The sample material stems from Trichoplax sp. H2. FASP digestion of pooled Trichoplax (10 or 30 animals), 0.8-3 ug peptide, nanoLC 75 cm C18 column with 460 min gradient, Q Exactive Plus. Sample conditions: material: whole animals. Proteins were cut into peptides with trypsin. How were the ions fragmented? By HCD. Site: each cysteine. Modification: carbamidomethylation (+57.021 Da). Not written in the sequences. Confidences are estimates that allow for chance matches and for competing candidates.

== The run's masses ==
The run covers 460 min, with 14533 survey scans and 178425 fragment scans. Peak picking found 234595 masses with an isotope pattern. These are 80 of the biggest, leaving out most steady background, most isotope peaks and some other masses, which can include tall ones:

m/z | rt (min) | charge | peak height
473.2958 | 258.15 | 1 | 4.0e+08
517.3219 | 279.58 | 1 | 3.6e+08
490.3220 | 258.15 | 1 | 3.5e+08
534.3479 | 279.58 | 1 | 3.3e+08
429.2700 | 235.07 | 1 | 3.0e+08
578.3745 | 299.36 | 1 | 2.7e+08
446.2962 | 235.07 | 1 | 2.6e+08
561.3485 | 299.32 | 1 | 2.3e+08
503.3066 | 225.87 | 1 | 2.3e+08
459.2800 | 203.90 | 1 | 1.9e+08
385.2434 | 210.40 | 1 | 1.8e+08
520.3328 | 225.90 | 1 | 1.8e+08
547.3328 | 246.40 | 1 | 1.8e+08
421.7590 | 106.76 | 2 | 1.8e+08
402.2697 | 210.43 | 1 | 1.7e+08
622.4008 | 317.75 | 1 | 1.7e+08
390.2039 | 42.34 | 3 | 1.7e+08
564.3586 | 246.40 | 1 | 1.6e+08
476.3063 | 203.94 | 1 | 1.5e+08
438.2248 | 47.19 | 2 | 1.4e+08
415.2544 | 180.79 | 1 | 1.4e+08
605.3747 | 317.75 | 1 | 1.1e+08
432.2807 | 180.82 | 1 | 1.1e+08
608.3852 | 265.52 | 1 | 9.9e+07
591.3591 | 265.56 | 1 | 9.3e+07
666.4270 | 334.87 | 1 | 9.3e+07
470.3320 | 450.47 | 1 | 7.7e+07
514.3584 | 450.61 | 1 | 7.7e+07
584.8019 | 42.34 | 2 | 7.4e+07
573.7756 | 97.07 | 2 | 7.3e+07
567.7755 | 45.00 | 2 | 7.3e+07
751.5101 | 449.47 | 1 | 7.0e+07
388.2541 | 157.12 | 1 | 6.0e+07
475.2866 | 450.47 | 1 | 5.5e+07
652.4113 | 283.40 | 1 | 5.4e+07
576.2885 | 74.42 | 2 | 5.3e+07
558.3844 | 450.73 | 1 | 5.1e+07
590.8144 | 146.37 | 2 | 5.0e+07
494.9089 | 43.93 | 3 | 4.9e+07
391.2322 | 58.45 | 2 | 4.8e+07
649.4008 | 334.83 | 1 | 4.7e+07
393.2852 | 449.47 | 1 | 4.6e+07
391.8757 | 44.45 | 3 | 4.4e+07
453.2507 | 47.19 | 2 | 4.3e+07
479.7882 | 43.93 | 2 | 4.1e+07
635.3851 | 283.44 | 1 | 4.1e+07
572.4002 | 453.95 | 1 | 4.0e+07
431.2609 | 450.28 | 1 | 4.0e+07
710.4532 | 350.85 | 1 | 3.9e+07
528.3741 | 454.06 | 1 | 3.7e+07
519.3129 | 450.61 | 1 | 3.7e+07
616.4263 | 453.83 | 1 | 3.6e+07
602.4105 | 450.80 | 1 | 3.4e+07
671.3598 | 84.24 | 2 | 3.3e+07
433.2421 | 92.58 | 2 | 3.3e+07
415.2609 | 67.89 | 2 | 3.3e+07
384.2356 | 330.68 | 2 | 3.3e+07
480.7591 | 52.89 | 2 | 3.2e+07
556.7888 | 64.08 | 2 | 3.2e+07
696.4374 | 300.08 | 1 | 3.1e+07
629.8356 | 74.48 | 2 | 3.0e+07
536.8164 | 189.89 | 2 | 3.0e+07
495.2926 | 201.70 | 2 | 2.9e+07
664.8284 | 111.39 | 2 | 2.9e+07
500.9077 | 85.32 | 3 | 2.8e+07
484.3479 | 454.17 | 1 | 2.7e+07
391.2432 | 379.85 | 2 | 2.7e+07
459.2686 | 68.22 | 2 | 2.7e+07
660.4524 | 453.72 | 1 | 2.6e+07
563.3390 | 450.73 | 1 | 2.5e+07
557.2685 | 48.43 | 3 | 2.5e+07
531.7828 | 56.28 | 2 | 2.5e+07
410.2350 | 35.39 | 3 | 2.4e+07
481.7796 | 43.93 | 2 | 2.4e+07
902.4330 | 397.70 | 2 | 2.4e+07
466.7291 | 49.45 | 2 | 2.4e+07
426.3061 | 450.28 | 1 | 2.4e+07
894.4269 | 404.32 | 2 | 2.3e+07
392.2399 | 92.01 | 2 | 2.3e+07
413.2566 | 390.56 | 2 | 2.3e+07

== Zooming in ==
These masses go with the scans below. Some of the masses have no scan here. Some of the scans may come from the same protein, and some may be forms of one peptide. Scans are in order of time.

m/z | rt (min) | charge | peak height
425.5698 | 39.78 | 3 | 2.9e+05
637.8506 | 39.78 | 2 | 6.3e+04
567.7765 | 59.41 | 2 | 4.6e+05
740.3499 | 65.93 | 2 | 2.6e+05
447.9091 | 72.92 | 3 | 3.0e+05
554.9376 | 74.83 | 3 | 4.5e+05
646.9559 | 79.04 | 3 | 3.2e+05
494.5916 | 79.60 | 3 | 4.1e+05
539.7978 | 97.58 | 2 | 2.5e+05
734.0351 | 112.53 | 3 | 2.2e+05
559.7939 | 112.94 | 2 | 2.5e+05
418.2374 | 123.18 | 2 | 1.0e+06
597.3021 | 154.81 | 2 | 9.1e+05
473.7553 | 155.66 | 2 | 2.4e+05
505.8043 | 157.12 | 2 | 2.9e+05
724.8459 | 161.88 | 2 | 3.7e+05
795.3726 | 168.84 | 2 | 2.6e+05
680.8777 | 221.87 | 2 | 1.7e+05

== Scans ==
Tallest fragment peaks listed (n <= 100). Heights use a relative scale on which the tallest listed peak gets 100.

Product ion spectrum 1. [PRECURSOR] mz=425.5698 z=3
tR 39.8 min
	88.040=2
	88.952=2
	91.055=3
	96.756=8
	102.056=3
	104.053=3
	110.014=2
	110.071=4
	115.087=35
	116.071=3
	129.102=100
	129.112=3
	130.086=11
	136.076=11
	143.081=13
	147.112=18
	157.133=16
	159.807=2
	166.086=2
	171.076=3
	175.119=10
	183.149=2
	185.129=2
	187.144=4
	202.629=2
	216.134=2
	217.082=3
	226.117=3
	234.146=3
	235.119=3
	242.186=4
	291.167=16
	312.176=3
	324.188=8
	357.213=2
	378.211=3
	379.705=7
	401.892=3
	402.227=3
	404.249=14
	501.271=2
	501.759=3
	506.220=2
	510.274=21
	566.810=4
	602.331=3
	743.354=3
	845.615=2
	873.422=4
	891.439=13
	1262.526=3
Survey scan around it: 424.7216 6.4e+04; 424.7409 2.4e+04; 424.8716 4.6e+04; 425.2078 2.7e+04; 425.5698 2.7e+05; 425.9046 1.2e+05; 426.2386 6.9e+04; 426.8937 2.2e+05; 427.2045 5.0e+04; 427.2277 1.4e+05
Top candidate: AAIKDEDKIGSK (prob. 99%)
What each peak is: imm. D 88.040 | imm. E 102.056 | a2+ 115.087 | y1-H2O+ 129.102 | y1-NH3+ 130.086 | b2+ 143.081 | y1+ 147.112 | int(AI-CO) 157.133 | int(AI) 185.129 | y4++ 202.629 | y2-H2O+ 216.134 | y2+ 234.146 | int(IK) 242.186 | y3+ 291.167 | y6++ 324.188 | int(IKD) 357.213 | y10+++ 378.211 | y7-H2O++ 379.705 | y11+++ 401.892 | y11+++ iso1 402.227 | y4+ 404.249 | y9-H2O++ 501.271 | y9-NH3++ 501.759 | y9++ 510.274 | y10++ 566.810 | y11++ 602.331 | b7+ 743.354 | y8-H2O+ 873.422 | y8+ 891.439

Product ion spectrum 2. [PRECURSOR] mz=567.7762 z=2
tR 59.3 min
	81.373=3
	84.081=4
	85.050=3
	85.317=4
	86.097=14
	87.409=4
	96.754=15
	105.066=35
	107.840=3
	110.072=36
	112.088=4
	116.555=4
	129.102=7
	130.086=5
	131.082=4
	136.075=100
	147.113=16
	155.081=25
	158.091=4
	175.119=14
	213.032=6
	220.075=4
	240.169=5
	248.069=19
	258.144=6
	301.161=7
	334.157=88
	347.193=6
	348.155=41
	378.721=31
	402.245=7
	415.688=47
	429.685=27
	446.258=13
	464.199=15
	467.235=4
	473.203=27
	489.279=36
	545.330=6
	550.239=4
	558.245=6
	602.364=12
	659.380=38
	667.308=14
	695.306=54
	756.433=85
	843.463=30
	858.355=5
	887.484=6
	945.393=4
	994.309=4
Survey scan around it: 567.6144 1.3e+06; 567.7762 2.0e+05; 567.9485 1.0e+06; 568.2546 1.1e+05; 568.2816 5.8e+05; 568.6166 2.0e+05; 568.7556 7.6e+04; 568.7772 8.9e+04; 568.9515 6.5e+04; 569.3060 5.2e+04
Top candidate: SCNEVVVAEK (prob. 90%)
What each peak is: imm. K-NH3 84.081 | y1-H2O+ 129.102 | y1-NH3+ 130.086 | y1+ 147.113 | a2+ 220.075 | b2+ 248.069 | y2-H2O+ 258.144 | y3+ 347.193 | y4+ 446.258 | y5+ 545.330 | y8+ 887.484
Further peaks fit a co-eluting peptide: GSRPCHYSPGISGVAR (3+), giving y1+ 175.119 | b3+ 301.161 | y4+ 402.245 | y5+ 489.279 | b5+ 558.245 | y6+ 602.364 | y7+ 659.380 | b6+ 695.306 | y8+ 756.433 | y9+ 843.463

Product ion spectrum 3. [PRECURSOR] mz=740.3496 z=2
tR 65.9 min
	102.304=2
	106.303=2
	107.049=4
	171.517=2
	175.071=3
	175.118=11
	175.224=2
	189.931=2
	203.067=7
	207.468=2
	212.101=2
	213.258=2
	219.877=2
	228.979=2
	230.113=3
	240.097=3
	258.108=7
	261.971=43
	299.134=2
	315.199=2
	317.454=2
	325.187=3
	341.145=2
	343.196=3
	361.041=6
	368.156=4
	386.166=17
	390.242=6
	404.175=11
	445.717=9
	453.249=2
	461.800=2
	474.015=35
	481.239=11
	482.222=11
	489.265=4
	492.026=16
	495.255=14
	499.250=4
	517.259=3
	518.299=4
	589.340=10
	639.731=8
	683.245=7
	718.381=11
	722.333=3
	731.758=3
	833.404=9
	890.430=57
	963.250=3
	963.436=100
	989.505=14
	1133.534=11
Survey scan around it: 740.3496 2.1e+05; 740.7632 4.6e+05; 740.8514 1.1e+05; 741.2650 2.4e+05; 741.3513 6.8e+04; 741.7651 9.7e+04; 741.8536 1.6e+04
Top candidate: SSTAGIPSEESSTAR (prob. 90%)
What each peak is: b2+ 175.071 | y1+ 175.118 | int(TAG-H2O) 212.101 | int(TAG) 230.113 | b3-H2O+ 258.108 | int(TAGI) 343.196 | b5-H2O+ 386.166 | b5+ 404.175 | y9++ 482.222 | a6+ 489.265 | b6-H2O+ 499.250 | b6+ 517.259 | y9+ 963.436 | y11+ 1133.534

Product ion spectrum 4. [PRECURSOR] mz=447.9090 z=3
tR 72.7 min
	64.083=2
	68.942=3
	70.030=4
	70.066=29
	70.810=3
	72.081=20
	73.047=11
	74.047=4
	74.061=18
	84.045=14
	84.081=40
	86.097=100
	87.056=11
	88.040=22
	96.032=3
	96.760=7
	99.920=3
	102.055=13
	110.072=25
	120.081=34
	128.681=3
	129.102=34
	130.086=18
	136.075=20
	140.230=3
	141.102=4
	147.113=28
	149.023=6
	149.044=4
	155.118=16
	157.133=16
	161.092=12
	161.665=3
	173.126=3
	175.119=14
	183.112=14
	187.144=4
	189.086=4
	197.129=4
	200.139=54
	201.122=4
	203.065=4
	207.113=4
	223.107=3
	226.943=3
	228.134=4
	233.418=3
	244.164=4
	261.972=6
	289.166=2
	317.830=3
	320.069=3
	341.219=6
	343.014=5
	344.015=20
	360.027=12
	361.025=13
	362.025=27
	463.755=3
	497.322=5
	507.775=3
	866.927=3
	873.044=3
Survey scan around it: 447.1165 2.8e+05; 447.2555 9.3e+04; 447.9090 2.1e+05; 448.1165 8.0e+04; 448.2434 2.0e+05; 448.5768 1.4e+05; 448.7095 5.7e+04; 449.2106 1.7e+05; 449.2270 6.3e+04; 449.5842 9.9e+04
Top candidate: NLTSDSNIRPPK (prob. 98%)
What each peak is: imm. P 70.066 | y1++ 74.061 | imm. K-NH3 84.081 | imm. L/I 86.097 | a1+ 87.056 | imm. D 88.040 | y1-H2O+ 129.102 | y1-NH3+ 130.086 | y1+ 147.113 | a2+ 200.139 | b2+ 228.134 | y2+ 244.164 | y3+ 341.219 | y8++ 463.755 | y4+ 497.322

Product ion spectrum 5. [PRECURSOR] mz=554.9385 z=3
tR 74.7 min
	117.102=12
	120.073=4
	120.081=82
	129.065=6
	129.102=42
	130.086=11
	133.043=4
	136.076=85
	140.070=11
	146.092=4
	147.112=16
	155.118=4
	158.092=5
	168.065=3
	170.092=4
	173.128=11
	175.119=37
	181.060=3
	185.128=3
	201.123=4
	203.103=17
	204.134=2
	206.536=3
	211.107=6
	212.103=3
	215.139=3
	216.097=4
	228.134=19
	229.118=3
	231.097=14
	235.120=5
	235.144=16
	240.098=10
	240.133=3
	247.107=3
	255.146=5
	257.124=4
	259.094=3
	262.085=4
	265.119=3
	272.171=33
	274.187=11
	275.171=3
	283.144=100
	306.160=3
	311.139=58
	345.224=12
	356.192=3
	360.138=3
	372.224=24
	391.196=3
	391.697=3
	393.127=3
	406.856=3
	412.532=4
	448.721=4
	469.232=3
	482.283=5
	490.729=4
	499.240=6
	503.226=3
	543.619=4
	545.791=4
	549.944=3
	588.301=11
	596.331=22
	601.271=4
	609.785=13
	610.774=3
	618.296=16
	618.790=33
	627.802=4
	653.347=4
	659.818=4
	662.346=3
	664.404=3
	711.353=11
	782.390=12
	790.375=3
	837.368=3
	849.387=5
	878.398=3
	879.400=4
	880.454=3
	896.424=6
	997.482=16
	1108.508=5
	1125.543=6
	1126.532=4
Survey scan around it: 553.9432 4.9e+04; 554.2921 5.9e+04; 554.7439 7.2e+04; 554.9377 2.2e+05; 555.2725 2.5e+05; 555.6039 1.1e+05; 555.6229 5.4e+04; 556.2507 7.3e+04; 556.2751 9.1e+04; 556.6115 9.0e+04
Top candidate: FYVQQTNADNHAVR (prob. 99%)
What each peak is: imm. F 120.081 | imm. Y 136.076 | y1-NH3+ 158.092 | y1+ 175.119 | int(TN) 216.097 | int(VQ) 228.134 | int(QQ) 257.124 | y2+ 274.187 | a2+ 283.144 | b2+ 311.139 | y3+ 345.224 | int(VQQ) 356.192 | int(YVQ) 391.196 | y7++ 391.697 | y8++ 448.721 | y4+ 482.283 | y9-NH3++ 490.729 | y9++ 499.240 | y5+ 596.331 | y11-H2O++ 618.296 | y11-NH3++ 618.790 | y6+ 711.353 | y7+ 782.390 | y8-NH3+ 879.400 | y8+ 896.424 | y9+ 997.482 | y10-NH3+ 1108.508 | y10+ 1125.543

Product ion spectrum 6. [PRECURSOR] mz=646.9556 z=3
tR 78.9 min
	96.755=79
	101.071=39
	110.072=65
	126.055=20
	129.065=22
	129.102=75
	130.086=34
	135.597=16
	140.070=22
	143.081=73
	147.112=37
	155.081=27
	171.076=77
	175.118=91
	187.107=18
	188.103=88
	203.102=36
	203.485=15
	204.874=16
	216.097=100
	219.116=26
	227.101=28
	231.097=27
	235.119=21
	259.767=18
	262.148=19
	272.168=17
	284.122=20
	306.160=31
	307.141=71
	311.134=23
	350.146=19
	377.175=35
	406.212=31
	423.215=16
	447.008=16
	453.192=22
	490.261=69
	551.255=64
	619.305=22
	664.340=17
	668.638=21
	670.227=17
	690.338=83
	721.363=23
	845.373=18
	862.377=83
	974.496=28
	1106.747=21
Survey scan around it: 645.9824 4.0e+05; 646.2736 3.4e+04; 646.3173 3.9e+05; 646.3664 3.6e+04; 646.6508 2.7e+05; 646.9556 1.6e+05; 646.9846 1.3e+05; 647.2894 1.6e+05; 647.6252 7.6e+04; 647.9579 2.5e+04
Top candidate: NTGDNNPHDGNIAEISDR (prob. 90%)
What each peak is: imm. H 110.072 | y1+ 175.118 | a2+ 188.103 | b2+ 216.097 | int(PHD) 350.146 | y3+ 377.175 | y4+ 490.261 | y5+ 619.305 | y6+ 690.338 | y16++ 862.377 | y9+ 974.496
Further peaks fit a co-eluting peptide: HGEQVLGPEQQQAQVCK (3+), giving y1+ 147.112 | y2+ 307.141 | y3+ 406.212 | b5+ 551.255 | b6+ 664.340 | b7+ 721.363

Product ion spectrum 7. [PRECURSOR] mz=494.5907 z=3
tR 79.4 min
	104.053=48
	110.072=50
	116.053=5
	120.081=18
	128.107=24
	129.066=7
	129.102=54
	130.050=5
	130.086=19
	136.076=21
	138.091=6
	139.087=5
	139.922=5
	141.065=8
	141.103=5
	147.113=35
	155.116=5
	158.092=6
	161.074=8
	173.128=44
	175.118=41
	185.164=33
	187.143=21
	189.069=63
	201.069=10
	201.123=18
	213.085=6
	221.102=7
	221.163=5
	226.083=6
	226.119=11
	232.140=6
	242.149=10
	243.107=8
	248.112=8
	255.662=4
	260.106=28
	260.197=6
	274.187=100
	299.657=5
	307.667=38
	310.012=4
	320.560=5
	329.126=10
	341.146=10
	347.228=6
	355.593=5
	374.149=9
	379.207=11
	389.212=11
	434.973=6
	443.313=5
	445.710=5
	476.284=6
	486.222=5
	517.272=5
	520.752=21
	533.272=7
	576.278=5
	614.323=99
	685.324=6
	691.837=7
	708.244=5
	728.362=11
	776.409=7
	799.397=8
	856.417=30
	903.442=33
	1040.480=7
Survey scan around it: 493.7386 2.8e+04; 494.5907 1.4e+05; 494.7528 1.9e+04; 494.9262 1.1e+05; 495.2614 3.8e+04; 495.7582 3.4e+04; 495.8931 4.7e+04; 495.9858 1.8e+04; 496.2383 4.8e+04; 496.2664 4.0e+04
Top candidate: VTIQHPDSAGESLK (prob. 99%)
What each peak is: imm. H 110.072 | y1-H2O+ 129.102 | y1-NH3+ 130.086 | y1+ 147.113 | a2+ 173.128 | b2+ 201.123 | y2+ 260.197 | y3+ 347.228 | int(IQH) 379.207 | y10++ 520.752 | y11-NH3++ 576.278 | y13++ 691.837 | y9+ 903.442 | y10+ 1040.480

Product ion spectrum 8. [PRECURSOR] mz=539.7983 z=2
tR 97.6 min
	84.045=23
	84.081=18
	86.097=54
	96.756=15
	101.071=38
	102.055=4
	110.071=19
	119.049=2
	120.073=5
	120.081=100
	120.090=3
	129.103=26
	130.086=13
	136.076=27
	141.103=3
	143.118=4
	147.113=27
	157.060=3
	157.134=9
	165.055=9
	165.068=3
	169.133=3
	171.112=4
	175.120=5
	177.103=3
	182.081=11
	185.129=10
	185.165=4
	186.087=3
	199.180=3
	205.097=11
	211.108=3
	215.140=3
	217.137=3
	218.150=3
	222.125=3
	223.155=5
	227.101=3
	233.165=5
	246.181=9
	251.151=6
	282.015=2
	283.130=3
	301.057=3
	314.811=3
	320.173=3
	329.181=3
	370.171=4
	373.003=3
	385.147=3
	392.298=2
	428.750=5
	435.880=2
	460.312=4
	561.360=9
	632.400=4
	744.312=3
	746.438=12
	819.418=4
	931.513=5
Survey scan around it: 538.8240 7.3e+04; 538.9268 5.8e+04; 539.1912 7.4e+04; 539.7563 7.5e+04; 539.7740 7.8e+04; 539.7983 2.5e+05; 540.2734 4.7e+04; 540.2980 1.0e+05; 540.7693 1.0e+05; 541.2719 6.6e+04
Top candidate: FGQNATTIVK (prob. 99%)
What each peak is: imm. Q-NH3 84.045 | imm. K-NH3 84.081 | imm. L/I 86.097 | imm. Q 101.071 | imm. F 120.081 | y1-H2O+ 129.103 | y1-NH3+ 130.086 | y1+ 147.113 | a2+ 177.103 | int(GQ) 186.087 | b2+ 205.097 | int(TI) 215.140 | y2+ 246.181 | y8-H2O++ 428.750 | y4+ 460.312 | y5+ 561.360 | y6+ 632.400 | y7+ 746.438 | y9+ 931.513

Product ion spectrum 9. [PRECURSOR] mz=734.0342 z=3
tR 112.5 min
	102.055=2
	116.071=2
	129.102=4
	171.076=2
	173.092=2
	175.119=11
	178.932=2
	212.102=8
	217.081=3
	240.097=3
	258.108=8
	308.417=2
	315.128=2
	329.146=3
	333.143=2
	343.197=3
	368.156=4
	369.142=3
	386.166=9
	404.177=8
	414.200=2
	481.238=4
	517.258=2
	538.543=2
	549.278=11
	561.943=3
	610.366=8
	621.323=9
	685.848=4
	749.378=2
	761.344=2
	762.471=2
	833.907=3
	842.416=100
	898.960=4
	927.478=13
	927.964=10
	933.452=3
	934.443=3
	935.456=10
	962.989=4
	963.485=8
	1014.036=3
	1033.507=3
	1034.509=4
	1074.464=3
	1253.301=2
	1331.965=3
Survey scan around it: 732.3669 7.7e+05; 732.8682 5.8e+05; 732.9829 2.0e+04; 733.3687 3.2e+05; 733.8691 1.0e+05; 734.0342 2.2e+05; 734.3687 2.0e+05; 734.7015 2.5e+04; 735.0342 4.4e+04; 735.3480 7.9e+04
Relative to scan 3, the neutral mass is about 720.40 Da heavier. Shared peaks include that scan's b5+, b6+ and y1+. Shifted by that mass, divided by the ion's charge: that scan's y9++ to 842.416 (y15++ here).
Top candidate: SSTAGIPSEESSTAREPPLQR (prob. 90%)
What each peak is: imm. E 102.055 | int(TA) 173.092 | y1+ 175.119 | int(SE) 217.081 | b3-H2O+ 258.108 | b4-H2O+ 329.146 | int(TAGI) 343.197 | b5-H2O+ 386.166 | b5+ 404.177 | b6+ 517.258 | y5+ 610.366 | y12++ 685.848 | y15-NH3++ 833.907 | y15++ 842.416 | y16++ 898.960 | y17++ 927.478 | y18++ 962.989 | y18++ iso1 963.485

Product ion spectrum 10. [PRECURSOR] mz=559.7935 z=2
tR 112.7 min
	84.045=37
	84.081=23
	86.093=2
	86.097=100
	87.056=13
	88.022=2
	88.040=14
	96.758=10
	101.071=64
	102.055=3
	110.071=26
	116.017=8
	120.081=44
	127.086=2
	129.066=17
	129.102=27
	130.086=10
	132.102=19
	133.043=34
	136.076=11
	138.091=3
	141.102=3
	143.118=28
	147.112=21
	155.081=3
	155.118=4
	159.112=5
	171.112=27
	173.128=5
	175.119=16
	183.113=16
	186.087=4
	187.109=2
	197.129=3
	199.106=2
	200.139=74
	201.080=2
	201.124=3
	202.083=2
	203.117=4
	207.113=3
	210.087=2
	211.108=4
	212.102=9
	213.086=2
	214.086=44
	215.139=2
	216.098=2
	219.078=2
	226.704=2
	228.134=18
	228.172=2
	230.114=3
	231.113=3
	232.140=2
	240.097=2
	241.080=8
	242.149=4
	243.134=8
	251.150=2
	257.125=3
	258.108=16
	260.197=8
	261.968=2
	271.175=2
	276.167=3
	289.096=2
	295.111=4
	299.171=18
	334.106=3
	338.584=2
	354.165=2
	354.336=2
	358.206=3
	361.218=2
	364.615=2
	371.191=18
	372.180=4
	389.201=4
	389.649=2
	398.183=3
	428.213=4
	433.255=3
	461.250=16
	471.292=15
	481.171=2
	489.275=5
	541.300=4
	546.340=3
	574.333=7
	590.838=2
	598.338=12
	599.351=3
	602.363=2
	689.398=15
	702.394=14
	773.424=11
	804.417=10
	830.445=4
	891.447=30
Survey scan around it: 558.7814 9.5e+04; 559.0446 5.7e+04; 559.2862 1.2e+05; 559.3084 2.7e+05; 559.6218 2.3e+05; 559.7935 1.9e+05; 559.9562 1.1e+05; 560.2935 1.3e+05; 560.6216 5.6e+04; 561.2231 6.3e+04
Top candidate: NLSDSIQSVR (prob. 99%)
What each peak is: imm. Q-NH3 84.045 | imm. L/I 86.097 | a1+ 87.056 | imm. D 88.040 | imm. Q 101.071 | y1+ 175.119 | a2+ 200.139 | b2-NH3+ 211.108 | b2+ 228.134 | y3+ 361.218 | y4+ 489.275 | y5+ 602.363 | y6+ 689.398 | y7+ 804.417 | y8+ 891.447

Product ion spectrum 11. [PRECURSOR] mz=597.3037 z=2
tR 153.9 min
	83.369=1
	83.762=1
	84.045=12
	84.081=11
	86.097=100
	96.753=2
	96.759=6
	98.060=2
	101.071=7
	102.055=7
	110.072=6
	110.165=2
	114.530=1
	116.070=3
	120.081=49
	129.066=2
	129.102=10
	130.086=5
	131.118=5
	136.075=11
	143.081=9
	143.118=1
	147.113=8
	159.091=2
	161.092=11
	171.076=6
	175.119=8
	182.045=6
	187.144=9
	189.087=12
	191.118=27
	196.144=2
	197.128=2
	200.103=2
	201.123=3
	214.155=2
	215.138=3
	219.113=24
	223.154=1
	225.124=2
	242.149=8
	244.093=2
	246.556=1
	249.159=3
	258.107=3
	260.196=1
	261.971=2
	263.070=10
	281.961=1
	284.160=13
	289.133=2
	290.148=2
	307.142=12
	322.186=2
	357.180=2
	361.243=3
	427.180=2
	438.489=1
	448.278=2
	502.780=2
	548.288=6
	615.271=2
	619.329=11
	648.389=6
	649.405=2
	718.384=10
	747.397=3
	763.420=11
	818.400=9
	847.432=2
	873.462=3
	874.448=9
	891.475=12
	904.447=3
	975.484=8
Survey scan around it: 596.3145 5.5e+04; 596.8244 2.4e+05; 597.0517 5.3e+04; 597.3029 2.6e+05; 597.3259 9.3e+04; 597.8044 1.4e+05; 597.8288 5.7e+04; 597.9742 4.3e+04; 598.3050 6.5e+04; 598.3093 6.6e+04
Top candidate: FAAGEVAGALCK (prob. 99%)
What each peak is: imm. E-H2O 84.045 | imm. K-NH3 84.081 | imm. L/I 86.097 | int(AG-CO) 101.071 | imm. E 102.055 | imm. F 120.081 | int(AG) 129.066 | y1-H2O+ 129.102 | y1-NH3+ 130.086 | int(AA) 143.081 | y1+ 147.113 | a2+ 191.118 | int(AAG) 200.103 | b2+ 219.113 | int(GAL) 242.149 | int(AGE) 258.107 | y2-H2O+ 289.133 | b3+ 290.148 | y2+ 307.142 | y5+ 548.288 | y6+ 619.329 | y7+ 718.384 | y8+ 847.432 | y9+ 904.447 | y10+ 975.484
Further peaks fit a co-eluting peptide: STIQDSLSTLK (2+), giving b2+ 189.087 | y2+ 260.196 | y3+ 361.243 | y4+ 448.278 | y6+ 648.389 | y7+ 763.420 | y8+ 891.475

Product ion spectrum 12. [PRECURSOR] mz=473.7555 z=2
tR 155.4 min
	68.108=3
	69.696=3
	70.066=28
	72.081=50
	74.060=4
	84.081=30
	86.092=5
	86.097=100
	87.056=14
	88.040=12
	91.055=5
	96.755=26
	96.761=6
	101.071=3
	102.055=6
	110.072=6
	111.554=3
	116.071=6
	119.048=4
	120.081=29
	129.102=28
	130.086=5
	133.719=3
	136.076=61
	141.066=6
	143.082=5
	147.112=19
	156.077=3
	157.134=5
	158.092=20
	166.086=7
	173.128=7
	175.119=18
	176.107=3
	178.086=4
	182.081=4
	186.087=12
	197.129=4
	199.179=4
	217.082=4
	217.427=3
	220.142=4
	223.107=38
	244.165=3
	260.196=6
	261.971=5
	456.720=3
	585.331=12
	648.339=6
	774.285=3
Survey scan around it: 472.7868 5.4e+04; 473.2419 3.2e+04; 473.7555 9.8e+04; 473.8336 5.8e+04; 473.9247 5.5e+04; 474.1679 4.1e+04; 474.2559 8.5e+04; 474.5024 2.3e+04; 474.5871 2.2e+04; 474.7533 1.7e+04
Top candidate: unassigned

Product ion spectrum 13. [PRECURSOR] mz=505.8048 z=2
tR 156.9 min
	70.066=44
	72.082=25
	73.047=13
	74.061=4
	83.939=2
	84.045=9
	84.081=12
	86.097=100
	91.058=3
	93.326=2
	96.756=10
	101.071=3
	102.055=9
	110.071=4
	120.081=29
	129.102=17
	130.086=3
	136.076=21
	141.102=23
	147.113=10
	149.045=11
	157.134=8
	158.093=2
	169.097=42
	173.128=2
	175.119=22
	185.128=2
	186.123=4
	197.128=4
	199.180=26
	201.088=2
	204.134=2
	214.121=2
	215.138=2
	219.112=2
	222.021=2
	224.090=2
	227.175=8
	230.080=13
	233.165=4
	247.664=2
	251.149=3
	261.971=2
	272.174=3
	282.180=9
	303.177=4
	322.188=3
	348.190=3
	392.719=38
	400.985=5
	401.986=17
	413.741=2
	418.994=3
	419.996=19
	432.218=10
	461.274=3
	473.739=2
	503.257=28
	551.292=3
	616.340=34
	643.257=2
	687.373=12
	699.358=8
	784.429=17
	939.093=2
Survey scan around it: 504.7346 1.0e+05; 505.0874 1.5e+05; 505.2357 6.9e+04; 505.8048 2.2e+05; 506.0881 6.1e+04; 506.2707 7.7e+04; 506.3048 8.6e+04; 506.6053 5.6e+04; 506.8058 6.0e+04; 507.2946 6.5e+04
Top candidate: LLPAIAEAGR (prob. 99%)
What each peak is: imm. P 70.066 | imm. E-H2O 84.045 | imm. L/I 86.097 | imm. E 102.055 | int(PA-CO) 141.102 | int(AI-CO) 157.134 | y1-NH3+ 158.093 | int(PA) 169.097 | y1+ 175.119 | int(AI) 185.128 | a2+ 199.180 | int(AE) 201.088 | b2+ 227.175 | int(LPA) 282.180 | y3+ 303.177 | y8++ 392.719 | y4+ 432.218 | y5+ 503.257 | y6+ 616.340 | y7+ 687.373 | y8+ 784.429

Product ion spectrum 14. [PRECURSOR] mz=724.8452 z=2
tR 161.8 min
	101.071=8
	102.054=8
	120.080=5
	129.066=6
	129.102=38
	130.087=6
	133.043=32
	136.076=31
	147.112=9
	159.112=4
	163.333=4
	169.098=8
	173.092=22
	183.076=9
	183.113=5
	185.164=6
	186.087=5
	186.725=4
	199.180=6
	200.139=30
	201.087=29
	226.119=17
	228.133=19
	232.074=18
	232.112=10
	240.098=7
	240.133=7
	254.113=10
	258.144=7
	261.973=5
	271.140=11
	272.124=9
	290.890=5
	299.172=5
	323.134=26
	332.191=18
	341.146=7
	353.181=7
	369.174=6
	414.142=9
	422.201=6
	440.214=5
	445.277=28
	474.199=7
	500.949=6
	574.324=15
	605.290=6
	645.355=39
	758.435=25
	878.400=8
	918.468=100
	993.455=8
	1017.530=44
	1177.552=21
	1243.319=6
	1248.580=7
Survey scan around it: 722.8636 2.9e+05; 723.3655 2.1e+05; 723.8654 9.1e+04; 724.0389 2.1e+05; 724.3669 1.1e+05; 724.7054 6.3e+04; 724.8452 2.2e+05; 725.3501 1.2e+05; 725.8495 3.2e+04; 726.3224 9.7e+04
Top candidate: EAACVCIAELGQK (prob. 99%)
What each peak is: imm. Q 101.071 | a1+ 102.054 | y1-H2O+ 129.102 | y1-NH3+ 130.087 | imm. C(cam) 133.043 | y1+ 147.112 | a2+ 173.092 | b2-H2O+ 183.076 | int(GQ) 186.087 | b2+ 201.087 | int(AC) 232.074 | b3-H2O+ 254.113 | y2-NH3+ 258.144 | b3+ 272.124 | int(LGQ) 299.172 | y3+ 332.191 | b4-H2O+ 414.142 | y4+ 445.277 | int(CIAE) 474.199 | y5+ 574.324 | y6+ 645.355 | y7+ 758.435 | y8+ 918.468 | y9+ 1017.530

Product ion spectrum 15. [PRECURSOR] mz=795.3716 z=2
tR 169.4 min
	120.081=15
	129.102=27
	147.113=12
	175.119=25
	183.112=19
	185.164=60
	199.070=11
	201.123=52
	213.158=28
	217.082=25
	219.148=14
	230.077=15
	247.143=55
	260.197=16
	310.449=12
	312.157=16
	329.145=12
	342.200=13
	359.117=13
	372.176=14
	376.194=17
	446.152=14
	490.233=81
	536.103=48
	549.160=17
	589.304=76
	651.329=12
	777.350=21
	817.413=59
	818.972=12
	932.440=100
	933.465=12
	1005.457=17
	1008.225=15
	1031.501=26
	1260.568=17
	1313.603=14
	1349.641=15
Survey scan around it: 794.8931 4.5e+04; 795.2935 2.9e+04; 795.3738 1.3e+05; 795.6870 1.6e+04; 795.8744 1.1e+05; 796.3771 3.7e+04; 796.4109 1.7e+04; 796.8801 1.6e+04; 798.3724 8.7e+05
Top candidate: LSENDVDDIVNSNR (prob. 99%)
What each peak is: y1+ 175.119 | b2-H2O+ 183.112 | int(IV-CO) 185.164 | int(SE-H2O) 199.070 | b2+ 201.123 | int(IV) 213.158 | int(SE) 217.082 | int(ND) 230.077 | b3-H2O+ 312.157 | int(NDV) 329.145 | int(END) 359.117 | y3+ 376.194 | int(SEND) 446.152 | y4+ 490.233 | y5+ 589.304 | y7+ 817.413 | y8+ 932.440 | y9+ 1031.501 | y11+ 1260.568

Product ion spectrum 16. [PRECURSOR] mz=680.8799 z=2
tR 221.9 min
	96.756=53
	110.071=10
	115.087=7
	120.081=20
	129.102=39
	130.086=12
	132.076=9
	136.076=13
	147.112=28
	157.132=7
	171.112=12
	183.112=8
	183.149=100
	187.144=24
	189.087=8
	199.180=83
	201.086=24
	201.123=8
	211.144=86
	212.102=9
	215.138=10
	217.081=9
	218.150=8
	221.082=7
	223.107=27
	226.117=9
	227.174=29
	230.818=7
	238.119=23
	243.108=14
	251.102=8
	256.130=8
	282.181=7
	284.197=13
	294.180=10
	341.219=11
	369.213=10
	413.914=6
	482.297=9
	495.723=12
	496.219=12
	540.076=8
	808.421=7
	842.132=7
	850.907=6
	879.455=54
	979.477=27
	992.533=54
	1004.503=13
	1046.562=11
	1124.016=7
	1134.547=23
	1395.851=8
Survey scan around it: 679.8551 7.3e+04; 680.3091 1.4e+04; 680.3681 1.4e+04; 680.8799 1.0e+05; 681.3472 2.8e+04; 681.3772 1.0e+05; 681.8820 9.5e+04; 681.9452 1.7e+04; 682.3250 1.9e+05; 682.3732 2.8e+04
Top candidate: ASPIIAADNTIFK (prob. 99%)
What each peak is: imm. F 120.081 | y1-H2O+ 129.102 | y1-NH3+ 130.086 | y1+ 147.112 | b3-H2O+ 238.119 | b3+ 256.130 | y2+ 294.180 | a4+ 341.219 | b4+ 369.213 | b5+ 482.297 | y7+ 808.421 | y8+ 879.455 | y9+ 992.533

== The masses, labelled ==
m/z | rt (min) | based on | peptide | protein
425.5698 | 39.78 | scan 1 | AAIKDEDKIGSK | Nuclear protein MDM1 (B3S729)
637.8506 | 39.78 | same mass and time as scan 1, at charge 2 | AAIKDEDKIGSK | Nuclear protein MDM1 (B3S729)
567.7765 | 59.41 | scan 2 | SCNEVVVAEK | Death domain-containing protein (B3S917)
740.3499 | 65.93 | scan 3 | SSTAGIPSEESSTAR | Nuclear protein MDM1 (B3S729)
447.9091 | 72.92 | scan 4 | NLTSDSNIRPPK | Nuclear protein MDM1 (B3S729)
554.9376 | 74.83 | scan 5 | FYVQQTNADNHAVR | Dynein axonemal assembly factor 5 TPR repeats domain-containing protein (B3RJP4)
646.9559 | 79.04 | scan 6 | NTGDNNPHDGNIAEISDR | Nuclear protein MDM1 (B3S729)
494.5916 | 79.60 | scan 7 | VTIQHPDSAGESLK | Nuclear protein MDM1 (B3S729)
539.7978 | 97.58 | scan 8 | FGQNATTIVK | Nuclear protein MDM1 (B3S729)
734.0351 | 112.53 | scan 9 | SSTAGIPSEESSTAREPPLQR | Nuclear protein MDM1 (B3S729)
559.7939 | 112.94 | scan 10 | NLSDSIQSVR | Dynein axonemal assembly factor 5 TPR repeats domain-containing protein (B3RJP4)
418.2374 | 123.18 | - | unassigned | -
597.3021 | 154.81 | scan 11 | FAAGEVAGALCK | Dynein axonemal assembly factor 5 TPR repeats domain-containing protein (B3RJP4)
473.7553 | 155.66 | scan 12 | unassigned | -
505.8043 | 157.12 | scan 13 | LLPAIAEAGR | Dynein axonemal assembly factor 5 TPR repeats domain-containing protein (B3RJP4)
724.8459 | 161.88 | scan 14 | EAACVCIAELGQK | Dynein axonemal assembly factor 5 TPR repeats domain-containing protein (B3RJP4)
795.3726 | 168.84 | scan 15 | LSENDVDDIVNSNR | Death domain-containing protein (B3S917)
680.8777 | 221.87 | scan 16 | ASPIIAADNTIFK | Nuclear protein MDM1 (B3S729)

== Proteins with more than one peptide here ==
- Scans 1, 3, 4, 6, 7, 8, 9 and 16: 8 peptides of Nuclear protein MDM1 (TRIADDRAFT_60017, B3S729, Trichoplax adhaerens). These scans cover residues 21-41, 45-58, 90-101, 137-149, 485-496, 504-513 and 538-555 of its 596 residues.
- Scans 2 and 15: 2 peptides of Death domain-containing protein (TRIADDRAFT_60665, B3S917, Trichoplax adhaerens). These scans cover residues 171-184 and 216-225 of its 279 residues.
- Scans 5, 10, 11, 13 and 14: 5 peptides of Dynein axonemal assembly factor 5 TPR repeats domain-containing protein (TRIADDRAFT_51538, B3RJP4, Trichoplax adhaerens). These scans cover residues 100-111, 355-381, 442-451 and 578-587 of its 653 residues.